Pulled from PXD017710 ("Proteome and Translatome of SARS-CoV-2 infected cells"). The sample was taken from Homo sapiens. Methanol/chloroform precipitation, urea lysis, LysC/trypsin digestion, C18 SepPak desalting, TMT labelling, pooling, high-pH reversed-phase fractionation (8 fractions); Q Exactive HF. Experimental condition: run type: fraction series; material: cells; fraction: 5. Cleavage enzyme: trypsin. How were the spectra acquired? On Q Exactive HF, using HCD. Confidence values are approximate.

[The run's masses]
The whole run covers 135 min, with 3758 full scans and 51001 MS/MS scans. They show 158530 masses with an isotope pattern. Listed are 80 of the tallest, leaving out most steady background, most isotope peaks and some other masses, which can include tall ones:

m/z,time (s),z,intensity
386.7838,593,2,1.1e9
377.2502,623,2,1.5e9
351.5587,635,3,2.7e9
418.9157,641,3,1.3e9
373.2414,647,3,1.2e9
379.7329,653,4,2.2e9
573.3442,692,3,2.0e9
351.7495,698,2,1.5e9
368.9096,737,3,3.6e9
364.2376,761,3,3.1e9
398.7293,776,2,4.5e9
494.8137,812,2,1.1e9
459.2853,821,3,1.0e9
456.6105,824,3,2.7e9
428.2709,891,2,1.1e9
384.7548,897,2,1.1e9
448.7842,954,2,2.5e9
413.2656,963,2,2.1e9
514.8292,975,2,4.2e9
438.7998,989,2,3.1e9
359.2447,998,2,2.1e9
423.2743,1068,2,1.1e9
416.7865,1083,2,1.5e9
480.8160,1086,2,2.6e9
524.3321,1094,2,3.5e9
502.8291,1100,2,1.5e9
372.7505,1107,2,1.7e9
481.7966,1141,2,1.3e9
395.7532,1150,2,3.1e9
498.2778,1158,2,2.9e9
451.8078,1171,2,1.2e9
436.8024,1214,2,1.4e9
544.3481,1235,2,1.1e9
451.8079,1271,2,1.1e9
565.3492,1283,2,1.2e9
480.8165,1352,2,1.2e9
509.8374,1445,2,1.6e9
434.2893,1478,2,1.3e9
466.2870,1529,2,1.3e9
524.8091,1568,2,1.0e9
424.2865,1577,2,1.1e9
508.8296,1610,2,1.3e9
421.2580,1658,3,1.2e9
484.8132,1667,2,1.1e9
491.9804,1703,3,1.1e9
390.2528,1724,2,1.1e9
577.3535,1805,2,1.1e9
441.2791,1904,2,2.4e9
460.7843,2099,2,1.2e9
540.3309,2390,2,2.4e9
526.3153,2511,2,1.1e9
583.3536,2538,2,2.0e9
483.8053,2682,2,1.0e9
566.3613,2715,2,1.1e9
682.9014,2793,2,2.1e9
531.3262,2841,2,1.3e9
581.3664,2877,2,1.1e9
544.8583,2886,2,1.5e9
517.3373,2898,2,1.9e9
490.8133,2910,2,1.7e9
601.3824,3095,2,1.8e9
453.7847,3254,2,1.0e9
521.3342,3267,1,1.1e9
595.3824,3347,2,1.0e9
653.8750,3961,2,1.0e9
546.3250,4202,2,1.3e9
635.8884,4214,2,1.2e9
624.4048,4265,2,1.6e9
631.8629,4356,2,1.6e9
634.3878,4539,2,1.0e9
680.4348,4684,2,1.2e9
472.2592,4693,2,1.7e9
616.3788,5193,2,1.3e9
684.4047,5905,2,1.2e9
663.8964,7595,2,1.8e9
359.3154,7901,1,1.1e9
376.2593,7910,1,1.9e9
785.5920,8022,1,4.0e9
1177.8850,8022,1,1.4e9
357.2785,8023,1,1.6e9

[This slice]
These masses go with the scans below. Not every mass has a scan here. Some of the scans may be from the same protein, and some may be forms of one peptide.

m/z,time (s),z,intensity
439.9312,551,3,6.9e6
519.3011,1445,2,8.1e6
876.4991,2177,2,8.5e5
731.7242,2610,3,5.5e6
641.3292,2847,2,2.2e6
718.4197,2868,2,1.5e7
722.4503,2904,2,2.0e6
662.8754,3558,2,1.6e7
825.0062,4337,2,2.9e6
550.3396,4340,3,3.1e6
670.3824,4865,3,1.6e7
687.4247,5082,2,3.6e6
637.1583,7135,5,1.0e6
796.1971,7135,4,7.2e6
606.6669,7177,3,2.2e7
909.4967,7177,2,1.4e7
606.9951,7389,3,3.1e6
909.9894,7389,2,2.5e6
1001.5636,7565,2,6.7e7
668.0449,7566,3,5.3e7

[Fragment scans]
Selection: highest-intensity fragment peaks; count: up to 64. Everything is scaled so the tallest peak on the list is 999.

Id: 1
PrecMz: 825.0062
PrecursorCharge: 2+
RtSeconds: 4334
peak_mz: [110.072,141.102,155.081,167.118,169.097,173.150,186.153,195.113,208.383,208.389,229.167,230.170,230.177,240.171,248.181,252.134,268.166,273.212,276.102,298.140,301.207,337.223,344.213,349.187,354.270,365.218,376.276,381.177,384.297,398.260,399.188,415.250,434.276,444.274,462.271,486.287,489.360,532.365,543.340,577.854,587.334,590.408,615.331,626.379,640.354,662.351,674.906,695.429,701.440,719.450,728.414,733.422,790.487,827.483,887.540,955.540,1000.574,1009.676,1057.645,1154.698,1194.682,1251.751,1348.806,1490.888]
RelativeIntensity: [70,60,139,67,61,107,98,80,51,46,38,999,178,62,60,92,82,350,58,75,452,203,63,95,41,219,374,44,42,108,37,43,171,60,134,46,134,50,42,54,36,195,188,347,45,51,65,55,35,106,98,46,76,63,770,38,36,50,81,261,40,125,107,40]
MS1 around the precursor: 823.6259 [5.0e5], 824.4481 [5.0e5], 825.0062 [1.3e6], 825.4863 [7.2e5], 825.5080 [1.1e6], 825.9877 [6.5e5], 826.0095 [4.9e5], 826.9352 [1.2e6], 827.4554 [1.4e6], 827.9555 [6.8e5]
Match: (tmt)-APPPGLPAETIK(tmt)
Probability: 0.99
Alternative assignments: -
Assignments: 376.28 y1, 489.36 y2, 590.41 y3, 719.45 y4, 790.49 y5, 887.54 y6, 444.27 y6 2+, 1057.65 y8, 1154.70 y9, 577.85 y9 2+, 1251.75 y10, 626.38 y10 2+, 1348.81 y11, 674.91 y11 2+, 301.21 b1, 398.26 b2, 701.44 y4-H2O, 273.21 a1, 141.10 int PA-CO, 155.08 int PG, 167.12 int PP-CO, 169.10 int PA, 195.11 int PP, 252.13 int PPG, 268.17 int PGL, 298.14 int PAE, 349.19 int PPPG, 365.22 int PPGL, 399.19 int PAET, 462.27 int PPPGL, 230.17 cleaved tag

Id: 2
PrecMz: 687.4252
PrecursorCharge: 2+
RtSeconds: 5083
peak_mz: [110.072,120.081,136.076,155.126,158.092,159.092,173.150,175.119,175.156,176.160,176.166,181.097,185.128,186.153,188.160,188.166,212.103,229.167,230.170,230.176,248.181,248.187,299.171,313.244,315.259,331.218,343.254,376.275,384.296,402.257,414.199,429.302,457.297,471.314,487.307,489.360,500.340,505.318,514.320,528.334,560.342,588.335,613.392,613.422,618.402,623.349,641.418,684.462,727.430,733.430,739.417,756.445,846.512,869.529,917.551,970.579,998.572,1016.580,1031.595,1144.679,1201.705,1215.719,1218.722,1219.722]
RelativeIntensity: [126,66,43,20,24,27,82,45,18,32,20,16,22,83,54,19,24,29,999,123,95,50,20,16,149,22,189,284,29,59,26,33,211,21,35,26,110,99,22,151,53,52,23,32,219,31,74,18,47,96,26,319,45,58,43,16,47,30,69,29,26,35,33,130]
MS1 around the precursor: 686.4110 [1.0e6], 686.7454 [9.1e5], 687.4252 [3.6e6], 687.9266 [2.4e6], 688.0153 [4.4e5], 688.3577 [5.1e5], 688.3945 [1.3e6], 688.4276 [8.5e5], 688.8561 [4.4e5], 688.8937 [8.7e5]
Match: (tmt)-LNALDLEK(tmt)
Probability: 0.99
Alternative assignments: -
Assignments: 376.28 y1, 505.32 y2, 618.40 y3, 733.43 y4, 846.51 y5, 917.55 y6, 1031.60 y7, 343.25 b1, 457.30 b2, 528.33 b3, 641.42 b4, 756.45 b5, 869.53 b6, 998.57 b7, 487.31 y2-H2O, 739.42 b5-NH3, 315.26 a1, 429.30 a2, 500.34 a3, 613.42 a4, 970.58 a7, 185.13 int AL, 299.17 int NAL, 414.20 int NALD, 230.17 cleaved tag

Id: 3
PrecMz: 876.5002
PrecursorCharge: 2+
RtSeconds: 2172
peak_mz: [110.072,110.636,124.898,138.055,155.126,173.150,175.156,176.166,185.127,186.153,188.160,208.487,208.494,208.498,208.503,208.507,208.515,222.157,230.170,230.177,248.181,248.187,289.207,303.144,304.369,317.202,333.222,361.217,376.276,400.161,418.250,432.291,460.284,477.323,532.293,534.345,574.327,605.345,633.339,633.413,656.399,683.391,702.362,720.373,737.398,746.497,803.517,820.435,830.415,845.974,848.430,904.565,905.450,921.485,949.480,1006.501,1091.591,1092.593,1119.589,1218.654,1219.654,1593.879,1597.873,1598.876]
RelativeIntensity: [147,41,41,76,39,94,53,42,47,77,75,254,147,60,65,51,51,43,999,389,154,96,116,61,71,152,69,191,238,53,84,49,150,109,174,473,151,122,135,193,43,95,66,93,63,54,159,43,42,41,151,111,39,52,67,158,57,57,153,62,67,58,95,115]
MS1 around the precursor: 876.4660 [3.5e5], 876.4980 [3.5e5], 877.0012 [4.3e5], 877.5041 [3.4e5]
Match: (tmt)-STNTSQTGLVGTK(tmt)
Probability: 0.99
Alternative assignments: -
Assignments: 376.28 y1, 477.32 y2, 534.35 y3, 633.41 y4, 746.50 y5, 803.52 y6, 904.57 y7, 317.20 b1, 418.25 b2, 532.29 b3, 633.34 b4, 720.37 b5, 848.43 b6, 949.48 b7, 1006.50 b8, 1119.59 b9, 1218.65 b10, 702.36 b5-H2O, 830.42 b6-H2O, 289.21 a1, 605.35 a4, 820.44 a6, 921.49 a7, 1091.59 a9, 230.17 cleaved tag, 1092.59 a9 isotope, 1219.65 b10 isotope

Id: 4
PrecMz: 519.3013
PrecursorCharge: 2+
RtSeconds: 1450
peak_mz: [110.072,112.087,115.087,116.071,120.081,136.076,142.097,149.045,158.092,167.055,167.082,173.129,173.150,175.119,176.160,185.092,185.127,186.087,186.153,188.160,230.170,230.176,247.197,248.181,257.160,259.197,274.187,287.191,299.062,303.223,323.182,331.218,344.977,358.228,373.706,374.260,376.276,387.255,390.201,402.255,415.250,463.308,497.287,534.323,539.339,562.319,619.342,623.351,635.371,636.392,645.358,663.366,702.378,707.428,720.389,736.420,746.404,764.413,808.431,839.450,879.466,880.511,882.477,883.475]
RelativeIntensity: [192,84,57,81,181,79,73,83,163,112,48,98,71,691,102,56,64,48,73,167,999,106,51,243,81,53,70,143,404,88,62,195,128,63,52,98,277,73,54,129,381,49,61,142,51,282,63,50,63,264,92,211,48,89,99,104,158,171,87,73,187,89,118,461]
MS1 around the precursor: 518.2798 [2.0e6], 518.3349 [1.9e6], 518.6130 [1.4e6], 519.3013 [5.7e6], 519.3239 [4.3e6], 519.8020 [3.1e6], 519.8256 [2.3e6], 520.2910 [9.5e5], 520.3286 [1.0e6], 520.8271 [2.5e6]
Match: (tmt)-GQFTTVR
Probability: 0.99
Alternative assignments: -
Assignments: 175.12 y1, 274.19 y2, 623.35 y5, 287.19 b1, 415.25 b2, 562.32 b3, 663.37 b4, 764.41 b5, 158.09 y1-NH3, 257.16 y2-NH3, 645.36 b4-H2O, 746.40 b5-H2O, 259.20 a1, 387.26 a2, 534.32 a3, 635.37 a4, 736.42 a5, 112.09 immonium R-NH3, 120.08 immonium F, 230.17 cleaved tag

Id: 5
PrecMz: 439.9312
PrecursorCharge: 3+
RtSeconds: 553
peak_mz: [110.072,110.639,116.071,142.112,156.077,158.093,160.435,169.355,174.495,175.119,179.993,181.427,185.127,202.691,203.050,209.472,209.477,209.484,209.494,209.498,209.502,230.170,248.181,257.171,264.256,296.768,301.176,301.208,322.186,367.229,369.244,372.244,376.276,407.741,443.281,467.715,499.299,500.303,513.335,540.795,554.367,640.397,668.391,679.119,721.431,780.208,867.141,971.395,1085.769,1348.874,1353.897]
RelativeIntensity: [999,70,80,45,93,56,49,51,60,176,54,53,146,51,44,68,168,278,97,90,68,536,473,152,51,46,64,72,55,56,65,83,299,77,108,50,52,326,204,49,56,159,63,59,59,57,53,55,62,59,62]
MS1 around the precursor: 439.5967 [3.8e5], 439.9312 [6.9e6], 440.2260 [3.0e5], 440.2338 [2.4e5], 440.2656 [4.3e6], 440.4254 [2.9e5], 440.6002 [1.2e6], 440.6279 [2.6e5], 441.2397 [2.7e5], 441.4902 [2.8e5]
Match: (tmt)-AAAGPAHHK(tmt)
Probability: 0.99
Alternative assignments: -
Assignments: 376.28 y1, 513.34 y2, 257.17 y2 2+, 721.43 y4, 301.21 b1, 372.24 b2, 443.28 b3, 500.30 b4, 668.39 b6, 640.40 a6, 110.07 immonium H, 230.17 cleaved tag

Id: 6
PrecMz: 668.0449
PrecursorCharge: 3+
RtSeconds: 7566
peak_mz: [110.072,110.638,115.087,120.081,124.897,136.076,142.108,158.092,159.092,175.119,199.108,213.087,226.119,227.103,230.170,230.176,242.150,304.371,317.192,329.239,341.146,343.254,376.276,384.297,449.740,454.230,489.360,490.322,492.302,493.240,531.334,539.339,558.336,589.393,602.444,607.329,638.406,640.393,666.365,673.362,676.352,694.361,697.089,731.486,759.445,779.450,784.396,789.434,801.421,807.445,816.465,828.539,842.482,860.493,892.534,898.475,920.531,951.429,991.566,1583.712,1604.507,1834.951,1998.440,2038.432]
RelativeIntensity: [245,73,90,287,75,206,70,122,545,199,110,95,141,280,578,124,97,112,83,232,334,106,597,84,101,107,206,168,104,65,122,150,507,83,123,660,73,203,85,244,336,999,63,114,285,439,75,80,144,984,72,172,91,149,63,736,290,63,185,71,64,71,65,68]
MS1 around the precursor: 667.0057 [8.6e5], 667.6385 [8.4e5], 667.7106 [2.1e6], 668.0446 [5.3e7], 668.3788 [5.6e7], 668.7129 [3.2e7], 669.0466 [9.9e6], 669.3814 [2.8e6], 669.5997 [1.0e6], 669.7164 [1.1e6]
Match: (tmt)-VYDSLLALPQDLQAAR
Probability: 0.99
Alternative assignments: -
Assignments: 175.12 y1, 317.19 y3, 558.34 y5, 673.36 y6, 801.42 y7, 898.48 y8, 449.74 y8 2+, 329.24 b1, 492.30 b2, 607.33 b3, 694.36 b4, 807.45 b5, 920.53 b6, 991.57 b7, 158.09 y1-NH3, 784.40 y7-NH3, 676.35 b4-H2O, 789.43 b5-H2O, 666.37 a4, 779.45 a5, 892.53 a6, 226.12 int PQ, 242.15 int LQ, 341.15 int PQD, 454.23 int LPQD, 136.08 immonium Y, 230.17 cleaved tag

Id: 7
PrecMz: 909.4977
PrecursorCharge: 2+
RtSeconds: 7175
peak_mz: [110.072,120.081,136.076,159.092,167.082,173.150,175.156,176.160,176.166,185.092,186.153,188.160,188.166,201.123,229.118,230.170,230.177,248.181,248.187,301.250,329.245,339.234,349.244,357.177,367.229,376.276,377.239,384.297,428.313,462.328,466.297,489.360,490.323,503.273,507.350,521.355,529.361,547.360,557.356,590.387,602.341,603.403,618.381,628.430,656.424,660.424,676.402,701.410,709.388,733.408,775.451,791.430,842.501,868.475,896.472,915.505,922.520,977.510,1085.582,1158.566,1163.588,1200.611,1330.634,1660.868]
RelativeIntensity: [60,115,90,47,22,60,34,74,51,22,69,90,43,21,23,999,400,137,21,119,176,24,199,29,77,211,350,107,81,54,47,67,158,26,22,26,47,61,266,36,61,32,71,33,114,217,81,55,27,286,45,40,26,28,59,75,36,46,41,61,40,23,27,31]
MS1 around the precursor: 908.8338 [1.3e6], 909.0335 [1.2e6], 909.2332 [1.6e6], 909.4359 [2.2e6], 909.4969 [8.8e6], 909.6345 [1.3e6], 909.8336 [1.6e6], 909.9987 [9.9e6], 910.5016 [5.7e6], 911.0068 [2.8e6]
Match: (tmt)-FLQDYFDGNLK(tmt)
Probability: 0.99
Alternative assignments: -
Assignments: 376.28 y1, 489.36 y2, 603.40 y3, 660.42 y4, 775.45 y5, 922.52 y6, 1085.58 y7, 1200.61 y8, 377.24 b1, 490.32 b2, 618.38 b3, 733.41 b4, 896.47 b5, 1158.57 b7, 349.24 a1, 462.33 a2, 590.39 a3, 868.48 a5, 357.18 int LQD, 120.08 immonium F, 136.08 immonium Y, 230.17 cleaved tag

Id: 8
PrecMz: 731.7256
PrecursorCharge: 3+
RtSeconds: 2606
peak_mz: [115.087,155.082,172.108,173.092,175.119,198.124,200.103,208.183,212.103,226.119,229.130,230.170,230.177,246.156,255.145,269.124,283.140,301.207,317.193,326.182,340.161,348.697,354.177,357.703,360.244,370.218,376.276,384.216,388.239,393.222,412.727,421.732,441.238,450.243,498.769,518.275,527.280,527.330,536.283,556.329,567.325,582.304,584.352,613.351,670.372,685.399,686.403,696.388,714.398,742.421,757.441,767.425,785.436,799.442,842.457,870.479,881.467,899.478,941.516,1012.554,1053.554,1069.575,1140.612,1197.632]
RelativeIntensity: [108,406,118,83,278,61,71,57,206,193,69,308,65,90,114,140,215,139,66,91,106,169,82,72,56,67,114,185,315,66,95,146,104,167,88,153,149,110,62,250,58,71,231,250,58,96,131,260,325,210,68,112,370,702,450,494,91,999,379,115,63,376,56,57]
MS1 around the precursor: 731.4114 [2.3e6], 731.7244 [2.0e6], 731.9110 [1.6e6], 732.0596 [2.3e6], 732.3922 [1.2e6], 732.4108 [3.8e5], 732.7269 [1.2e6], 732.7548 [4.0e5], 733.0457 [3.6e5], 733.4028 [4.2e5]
Match: (tmt)-ASPAGTAGGPGAGAAAGGTGPLAAR
Probability: 0.99
Alternative assignments: -
Assignments: 175.12 y1, 246.16 y2, 317.19 y3, 527.33 y5, 584.35 y6, 685.40 y7, 742.42 y8, 799.44 y9, 870.48 y10, 941.52 y11, 1012.55 y12, 1069.58 y13, 1140.61 y14, 1197.63 y15, 301.21 b1, 388.24 b2, 556.33 b4, 613.35 b5, 714.40 b6, 785.44 b7, 842.46 b8, 899.48 b9, 1053.55 b11, 229.13 y2-NH3, 567.33 y6-NH3, 696.39 b6-H2O, 767.43 b7-H2O, 881.47 b9-H2O, 360.24 a2, 686.40 a6, 757.44 a7, 155.08 int GP, 173.09 int TA, 200.10 int AGA, 212.10 int GGP, 226.12 int PAG, 269.12 int GGPG, 283.14 int AGGP, 354.18 int PGAGA, 230.17 cleaved tag

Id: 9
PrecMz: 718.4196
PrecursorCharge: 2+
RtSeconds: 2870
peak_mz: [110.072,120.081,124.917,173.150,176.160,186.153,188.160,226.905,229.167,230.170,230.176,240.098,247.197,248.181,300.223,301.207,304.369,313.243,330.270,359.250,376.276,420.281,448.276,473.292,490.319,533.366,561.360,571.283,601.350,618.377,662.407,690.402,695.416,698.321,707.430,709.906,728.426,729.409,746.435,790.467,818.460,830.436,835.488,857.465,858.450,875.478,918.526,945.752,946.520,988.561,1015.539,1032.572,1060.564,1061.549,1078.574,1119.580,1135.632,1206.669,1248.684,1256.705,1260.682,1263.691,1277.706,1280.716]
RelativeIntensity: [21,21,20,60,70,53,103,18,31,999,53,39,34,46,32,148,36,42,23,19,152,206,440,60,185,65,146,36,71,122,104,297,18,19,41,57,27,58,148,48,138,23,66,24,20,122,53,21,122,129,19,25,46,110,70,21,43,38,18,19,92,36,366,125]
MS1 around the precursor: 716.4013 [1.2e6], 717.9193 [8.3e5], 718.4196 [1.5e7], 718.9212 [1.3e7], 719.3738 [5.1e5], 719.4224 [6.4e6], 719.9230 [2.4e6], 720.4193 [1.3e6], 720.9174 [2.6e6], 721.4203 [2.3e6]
Match: (tmt)-FQLEQANK(tmt)
Probability: 0.55
Alternative assignments: (tmt)-FQLQEANK(tmt) (confidence 0.30)
Assignments under the best match: 376.28 y1, 490.32 y2, 561.36 y3, 818.46 y5, 618.38 b3, 875.48 b5, 946.52 b6, 1060.56 b7, 359.25 y1-NH3, 473.29 y2-NH3, 601.35 b3-NH3, 729.41 b4-H2O, 857.47 b5-H2O, 858.45 b5-NH3, 918.53 a6, 1032.57 a7, 709.91 precursor-NH3 2+, 120.08 immonium F, 230.17 cleaved tag

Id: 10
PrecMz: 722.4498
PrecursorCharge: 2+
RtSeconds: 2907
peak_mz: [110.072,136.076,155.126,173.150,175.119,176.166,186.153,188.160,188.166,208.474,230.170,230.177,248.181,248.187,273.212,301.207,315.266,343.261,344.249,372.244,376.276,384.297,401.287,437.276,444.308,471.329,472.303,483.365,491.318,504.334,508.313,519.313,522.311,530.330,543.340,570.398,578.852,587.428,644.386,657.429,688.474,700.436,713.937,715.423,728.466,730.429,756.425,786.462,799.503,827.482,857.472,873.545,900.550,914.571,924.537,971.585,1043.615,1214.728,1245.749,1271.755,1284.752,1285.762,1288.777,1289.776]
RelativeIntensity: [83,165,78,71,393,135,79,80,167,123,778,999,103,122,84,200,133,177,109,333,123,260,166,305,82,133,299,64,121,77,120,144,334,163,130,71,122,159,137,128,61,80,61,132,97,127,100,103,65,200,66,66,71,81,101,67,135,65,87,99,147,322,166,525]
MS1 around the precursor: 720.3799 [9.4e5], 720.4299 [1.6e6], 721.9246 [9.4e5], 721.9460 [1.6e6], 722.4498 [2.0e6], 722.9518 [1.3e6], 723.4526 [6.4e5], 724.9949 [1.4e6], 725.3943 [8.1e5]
Match: (tmt)-K(tmt)TPEELLR
Probability: 0.98
Alternative assignments: -
Assignments: 175.12 y1, 401.29 y3, 530.33 y4, 756.43 y6, 857.47 y7, 587.43 b1, 688.47 b2, 914.57 b4, 1043.62 b5, 522.31 b5 2+, 578.85 b6 2+, 713.94 precursor-NH3 2+, 230.17 cleaved tag

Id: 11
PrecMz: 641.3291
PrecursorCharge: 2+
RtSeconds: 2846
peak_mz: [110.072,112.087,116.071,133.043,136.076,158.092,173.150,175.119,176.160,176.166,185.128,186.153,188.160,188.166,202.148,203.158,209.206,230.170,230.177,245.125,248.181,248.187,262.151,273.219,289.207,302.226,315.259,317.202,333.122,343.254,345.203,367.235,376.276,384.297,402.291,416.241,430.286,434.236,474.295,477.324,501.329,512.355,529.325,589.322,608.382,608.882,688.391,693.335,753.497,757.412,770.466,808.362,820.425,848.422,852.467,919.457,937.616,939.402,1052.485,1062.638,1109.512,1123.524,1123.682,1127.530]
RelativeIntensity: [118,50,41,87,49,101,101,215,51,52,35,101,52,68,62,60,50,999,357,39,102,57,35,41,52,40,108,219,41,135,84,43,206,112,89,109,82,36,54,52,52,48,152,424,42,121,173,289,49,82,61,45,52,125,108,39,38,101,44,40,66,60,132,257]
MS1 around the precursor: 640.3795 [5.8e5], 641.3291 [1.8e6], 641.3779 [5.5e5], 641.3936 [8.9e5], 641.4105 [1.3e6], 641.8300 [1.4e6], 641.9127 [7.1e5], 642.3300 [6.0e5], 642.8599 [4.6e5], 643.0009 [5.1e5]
Match: (tmt)-LMDVC(cam)ATSR
Probability: 0.99
Alternative assignments: -
Assignments: 175.12 y1, 262.15 y2, 434.24 y4, 693.34 y6, 808.36 y7, 939.40 y8, 343.25 b1, 474.30 b2, 589.32 b3, 688.39 b4, 848.42 b5, 919.46 b6, 158.09 y1-NH3, 245.13 y2-NH3, 315.26 a1, 820.43 a5, 333.12 int C(cam)AT, 112.09 immonium R-NH3, 133.04 immonium C(cam), 230.17 cleaved tag

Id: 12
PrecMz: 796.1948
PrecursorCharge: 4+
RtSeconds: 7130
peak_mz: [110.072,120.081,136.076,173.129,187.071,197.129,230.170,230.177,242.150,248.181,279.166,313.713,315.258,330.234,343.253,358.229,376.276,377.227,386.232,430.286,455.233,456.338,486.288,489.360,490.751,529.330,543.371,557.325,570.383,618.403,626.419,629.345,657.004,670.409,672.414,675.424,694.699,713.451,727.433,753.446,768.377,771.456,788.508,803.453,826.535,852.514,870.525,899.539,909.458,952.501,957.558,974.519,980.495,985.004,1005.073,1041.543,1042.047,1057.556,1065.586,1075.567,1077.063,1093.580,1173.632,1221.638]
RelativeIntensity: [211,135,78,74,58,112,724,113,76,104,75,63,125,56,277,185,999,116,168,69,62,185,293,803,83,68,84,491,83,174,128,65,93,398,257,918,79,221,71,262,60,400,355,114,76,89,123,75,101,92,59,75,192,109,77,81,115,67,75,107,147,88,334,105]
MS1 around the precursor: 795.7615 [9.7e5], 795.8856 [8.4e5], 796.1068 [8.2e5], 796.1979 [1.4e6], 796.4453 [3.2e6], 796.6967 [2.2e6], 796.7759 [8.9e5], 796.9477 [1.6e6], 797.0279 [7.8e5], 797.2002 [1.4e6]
Match: (tmt)-QQALTVSTDPEHRFELALQLGELK(tmt)
Probability: 0.99
Alternative assignments: -
Assignments: 376.28 y1, 489.36 y2, 618.40 y3, 675.42 y4, 788.51 y5, 1005.07 y15 2+, 358.23 b1, 486.29 b2, 557.33 b3, 670.41 b4, 771.46 b5, 870.53 b6, 957.56 b7, 1173.63 b9, 985.00 b15 2+, 657.00 b15 3+, 1041.54 b16 2+, 694.70 b16 3+, 1077.06 b17 2+, 899.54 y6-NH3, 753.45 b5-H2O, 852.51 b6-H2O, 330.23 a1, 529.33 a3, 187.07 int GE, 242.15 int LQ, 110.07 immonium H, 120.08 immonium F, 230.17 cleaved tag, 1042.05 b16 2+ isotope

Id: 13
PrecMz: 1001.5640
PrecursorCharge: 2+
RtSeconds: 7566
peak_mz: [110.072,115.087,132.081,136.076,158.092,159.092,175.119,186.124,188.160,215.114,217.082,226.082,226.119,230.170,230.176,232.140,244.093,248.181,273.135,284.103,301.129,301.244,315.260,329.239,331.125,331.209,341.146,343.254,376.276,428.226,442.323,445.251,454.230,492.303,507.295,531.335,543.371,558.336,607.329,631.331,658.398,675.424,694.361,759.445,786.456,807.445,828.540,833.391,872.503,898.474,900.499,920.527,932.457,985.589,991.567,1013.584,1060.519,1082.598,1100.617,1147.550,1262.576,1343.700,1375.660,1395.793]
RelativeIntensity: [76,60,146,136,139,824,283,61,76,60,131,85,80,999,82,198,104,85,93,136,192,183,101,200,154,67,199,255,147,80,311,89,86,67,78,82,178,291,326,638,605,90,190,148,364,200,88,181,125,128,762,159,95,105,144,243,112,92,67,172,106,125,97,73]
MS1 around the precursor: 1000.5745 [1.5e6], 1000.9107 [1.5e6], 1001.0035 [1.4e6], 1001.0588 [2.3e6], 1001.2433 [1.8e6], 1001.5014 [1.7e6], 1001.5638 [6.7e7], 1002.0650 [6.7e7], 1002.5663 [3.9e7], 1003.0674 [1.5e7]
The same neutral mass as scan 6, at another charge and at about the same time. The peaks in common include that scan's b3, b4, b5, b6, b7, y1, y5 and y8.
Match: (tmt)-VYDSLLALPQDLQAAR
Probability: 0.99
Alternative assignments: -
Assignments: 175.12 y1, 445.25 y4, 558.34 y5, 898.47 y8, 1082.60 y10, 1395.79 y13, 329.24 b1, 492.30 b2, 607.33 b3, 694.36 b4, 807.45 b5, 920.53 b6, 991.57 b7, 158.09 y1-NH3, 428.23 y4-NH3, 301.24 a1, 341.15 int PQD, 454.23 int LPQD, 136.08 immonium Y, 230.17 cleaved tag

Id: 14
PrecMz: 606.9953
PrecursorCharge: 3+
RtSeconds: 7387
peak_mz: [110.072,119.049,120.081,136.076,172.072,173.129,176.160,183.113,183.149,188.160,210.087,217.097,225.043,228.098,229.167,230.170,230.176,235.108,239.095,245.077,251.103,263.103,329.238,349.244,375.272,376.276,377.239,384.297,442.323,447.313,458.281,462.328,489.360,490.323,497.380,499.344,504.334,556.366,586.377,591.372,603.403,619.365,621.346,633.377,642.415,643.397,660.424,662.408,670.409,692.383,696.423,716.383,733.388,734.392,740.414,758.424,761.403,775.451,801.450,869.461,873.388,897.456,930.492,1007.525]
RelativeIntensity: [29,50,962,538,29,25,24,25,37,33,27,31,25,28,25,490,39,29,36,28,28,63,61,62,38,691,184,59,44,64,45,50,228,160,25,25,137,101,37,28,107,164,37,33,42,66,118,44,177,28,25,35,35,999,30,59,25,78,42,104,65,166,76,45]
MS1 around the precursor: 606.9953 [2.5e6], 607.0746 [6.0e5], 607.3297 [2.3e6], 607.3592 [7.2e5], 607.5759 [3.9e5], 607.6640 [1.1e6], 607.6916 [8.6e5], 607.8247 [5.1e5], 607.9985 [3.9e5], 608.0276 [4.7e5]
Against scan 7, the neutral mass is about 0.98 Da heavier. Recurring here: scan 7's b1, b2, y1, y2, y3, y4 and y5. Moved by the same mass: that scan's b3 to 619.37, b4 to 734.39, b5 to 897.46.
Match: (tmt)-FLQ(deam)DYFDGNLK(tmt)
Probability: 0.99
Alternative assignments: -
Assignments: 376.28 y1, 489.36 y2, 603.40 y3, 660.42 y4, 775.45 y5, 377.24 b1, 490.32 b2, 619.37 b3, 734.39 b4, 897.46 b5, 586.38 y3-NH3, 642.42 y4-H2O, 643.40 y4-NH3, 758.42 y5-NH3, 716.38 b4-H2O, 349.24 a1, 462.33 a2, 591.37 a3, 869.46 a5, 172.07 int GN, 235.11 int FD-CO, 245.08 int Q(deam)D, 263.10 int FD, 120.08 immonium F, 136.08 immonium Y, 230.17 cleaved tag

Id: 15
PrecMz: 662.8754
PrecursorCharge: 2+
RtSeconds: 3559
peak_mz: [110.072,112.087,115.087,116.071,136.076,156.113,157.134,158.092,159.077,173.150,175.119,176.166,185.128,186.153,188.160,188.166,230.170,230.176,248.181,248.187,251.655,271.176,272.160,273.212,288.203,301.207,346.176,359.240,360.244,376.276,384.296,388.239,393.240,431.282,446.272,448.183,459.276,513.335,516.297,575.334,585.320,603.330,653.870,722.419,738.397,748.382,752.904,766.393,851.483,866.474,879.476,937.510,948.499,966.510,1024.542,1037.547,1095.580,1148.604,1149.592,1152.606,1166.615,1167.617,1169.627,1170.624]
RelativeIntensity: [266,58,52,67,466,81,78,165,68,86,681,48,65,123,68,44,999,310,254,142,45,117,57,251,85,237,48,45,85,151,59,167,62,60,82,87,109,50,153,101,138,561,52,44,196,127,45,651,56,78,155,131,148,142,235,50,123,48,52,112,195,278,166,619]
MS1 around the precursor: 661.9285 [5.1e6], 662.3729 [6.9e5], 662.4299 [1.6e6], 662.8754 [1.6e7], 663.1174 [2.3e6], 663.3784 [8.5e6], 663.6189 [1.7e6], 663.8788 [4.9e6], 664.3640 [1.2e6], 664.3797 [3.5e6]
Match: (tmt)-ASAGSYISALR
Probability: 0.99
Alternative assignments: -
Assignments: 175.12 y1, 288.20 y2, 359.24 y3, 446.27 y4, 722.42 y6, 866.47 y8, 937.51 y9, 1024.54 y10, 301.21 b1, 388.24 b2, 459.28 b3, 516.30 b4, 603.33 b5, 766.39 b6, 879.48 b7, 966.51 b8, 1037.55 b9, 158.09 y1-NH3, 271.18 y2-NH3, 585.32 b5-H2O, 748.38 b6-H2O, 948.50 b8-H2O, 273.21 a1, 360.24 a2, 431.28 a3, 575.33 a5, 738.40 a6, 851.48 a7, 653.87 precursor-H2O 2+, 157.13 int AL-CO, 159.08 int SA, 185.13 int AL, 272.16 int ISA, 112.09 immonium R-NH3, 136.08 immonium Y, 230.17 cleaved tag

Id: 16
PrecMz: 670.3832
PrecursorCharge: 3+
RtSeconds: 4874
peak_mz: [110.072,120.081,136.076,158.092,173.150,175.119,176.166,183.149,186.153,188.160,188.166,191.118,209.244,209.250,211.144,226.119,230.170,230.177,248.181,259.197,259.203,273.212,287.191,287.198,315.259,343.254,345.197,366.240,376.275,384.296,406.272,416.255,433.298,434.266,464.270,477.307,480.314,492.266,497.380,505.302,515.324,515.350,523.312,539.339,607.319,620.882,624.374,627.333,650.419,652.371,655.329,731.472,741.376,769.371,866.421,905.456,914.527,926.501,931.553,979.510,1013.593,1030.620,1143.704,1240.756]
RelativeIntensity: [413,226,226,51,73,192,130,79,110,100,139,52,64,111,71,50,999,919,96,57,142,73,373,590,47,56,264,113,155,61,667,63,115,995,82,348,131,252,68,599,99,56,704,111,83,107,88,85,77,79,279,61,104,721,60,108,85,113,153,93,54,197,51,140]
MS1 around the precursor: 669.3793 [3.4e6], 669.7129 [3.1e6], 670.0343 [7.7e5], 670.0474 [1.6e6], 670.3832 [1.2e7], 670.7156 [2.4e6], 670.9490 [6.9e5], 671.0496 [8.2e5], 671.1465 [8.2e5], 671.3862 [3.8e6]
Match: (tmt)-DFYNPLVAEAQK(tmt)R
Probability: 0.99
Alternative assignments: -
Assignments: 175.12 y1, 731.47 y4, 366.24 y4 2+, 931.55 y6, 1030.62 y7, 1143.70 y8, 1240.76 y9, 620.88 y9 2+, 345.20 b1, 492.27 b2, 655.33 b3, 769.37 b4, 866.42 b5, 979.51 b6, 158.09 y1-NH3, 515.35 y2-NH3, 914.53 y6-NH3, 1013.59 y7-NH3, 464.27 a2, 627.33 a3, 741.38 a4, 120.08 immonium F, 136.08 immonium Y, 230.17 cleaved tag

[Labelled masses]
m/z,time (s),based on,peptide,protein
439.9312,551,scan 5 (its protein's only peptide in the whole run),(tmt)-AAAGPAHHK(tmt),PLEKHG3 (rests on one peptide)
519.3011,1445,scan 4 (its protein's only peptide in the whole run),(tmt)-GQFTTVR,PRORP (rests on one peptide)
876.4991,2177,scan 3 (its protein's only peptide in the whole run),(tmt)-STNTSQTGLVGTK(tmt),SPAG5 (rests on one peptide)
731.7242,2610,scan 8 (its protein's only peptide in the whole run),(tmt)-ASPAGTAGGPGAGAAAGGTGPLAAR,TAF10 (rests on one peptide)
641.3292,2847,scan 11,(tmt)-LMDVC(cam)ATSR,CDK4
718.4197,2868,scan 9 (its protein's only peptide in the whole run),(tmt)-FQLEQANK(tmt) (uncertain),"CEP290, if the peptide is right (rests on one peptide)"
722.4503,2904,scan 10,(tmt)-K(tmt)TPEELLR,CHMP2A
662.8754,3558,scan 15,(tmt)-ASAGSYISALR,PSMB8
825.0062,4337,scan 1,(tmt)-APPPGLPAETIK(tmt),CDK4
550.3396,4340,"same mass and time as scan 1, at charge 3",(tmt)-APPPGLPAETIK(tmt),CDK4
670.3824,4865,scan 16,(tmt)-DFYNPLVAEAQK(tmt)R,CLDN6
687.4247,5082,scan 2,(tmt)-LNALDLEK(tmt),EEF2K
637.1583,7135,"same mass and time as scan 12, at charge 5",(tmt)-QQALTVSTDPEHRFELALQLGELK(tmt),COPB2
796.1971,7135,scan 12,(tmt)-QQALTVSTDPEHRFELALQLGELK(tmt),COPB2
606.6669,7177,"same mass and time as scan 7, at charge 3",(tmt)-FLQDYFDGNLK(tmt),PDIA3
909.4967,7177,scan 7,(tmt)-FLQDYFDGNLK(tmt),PDIA3
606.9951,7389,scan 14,(tmt)-FLQ(deam)DYFDGNLK(tmt),PDIA3
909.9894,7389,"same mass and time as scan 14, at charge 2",(tmt)-FLQ(deam)DYFDGNLK(tmt),PDIA3
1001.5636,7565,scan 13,(tmt)-VYDSLLALPQDLQAAR,CLDN6 (or a close relative)
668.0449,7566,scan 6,(tmt)-VYDSLLALPQDLQAAR,CLDN6 (or a close relative)

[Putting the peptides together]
- Scans 1 and 11: 2 peptides of Cyclin-dependent kinase 4 (CDK4, P11802). These scans cover residues 74-82 and 107-118 of its 303 residues.
- Scans 6, 13 and 16: 2 peptides of Claudin-6 (CLDN6, P56747). These scans cover residues 66-81 and 146-158 of its 220 residues. 1 of the peptides could also come from a close relative.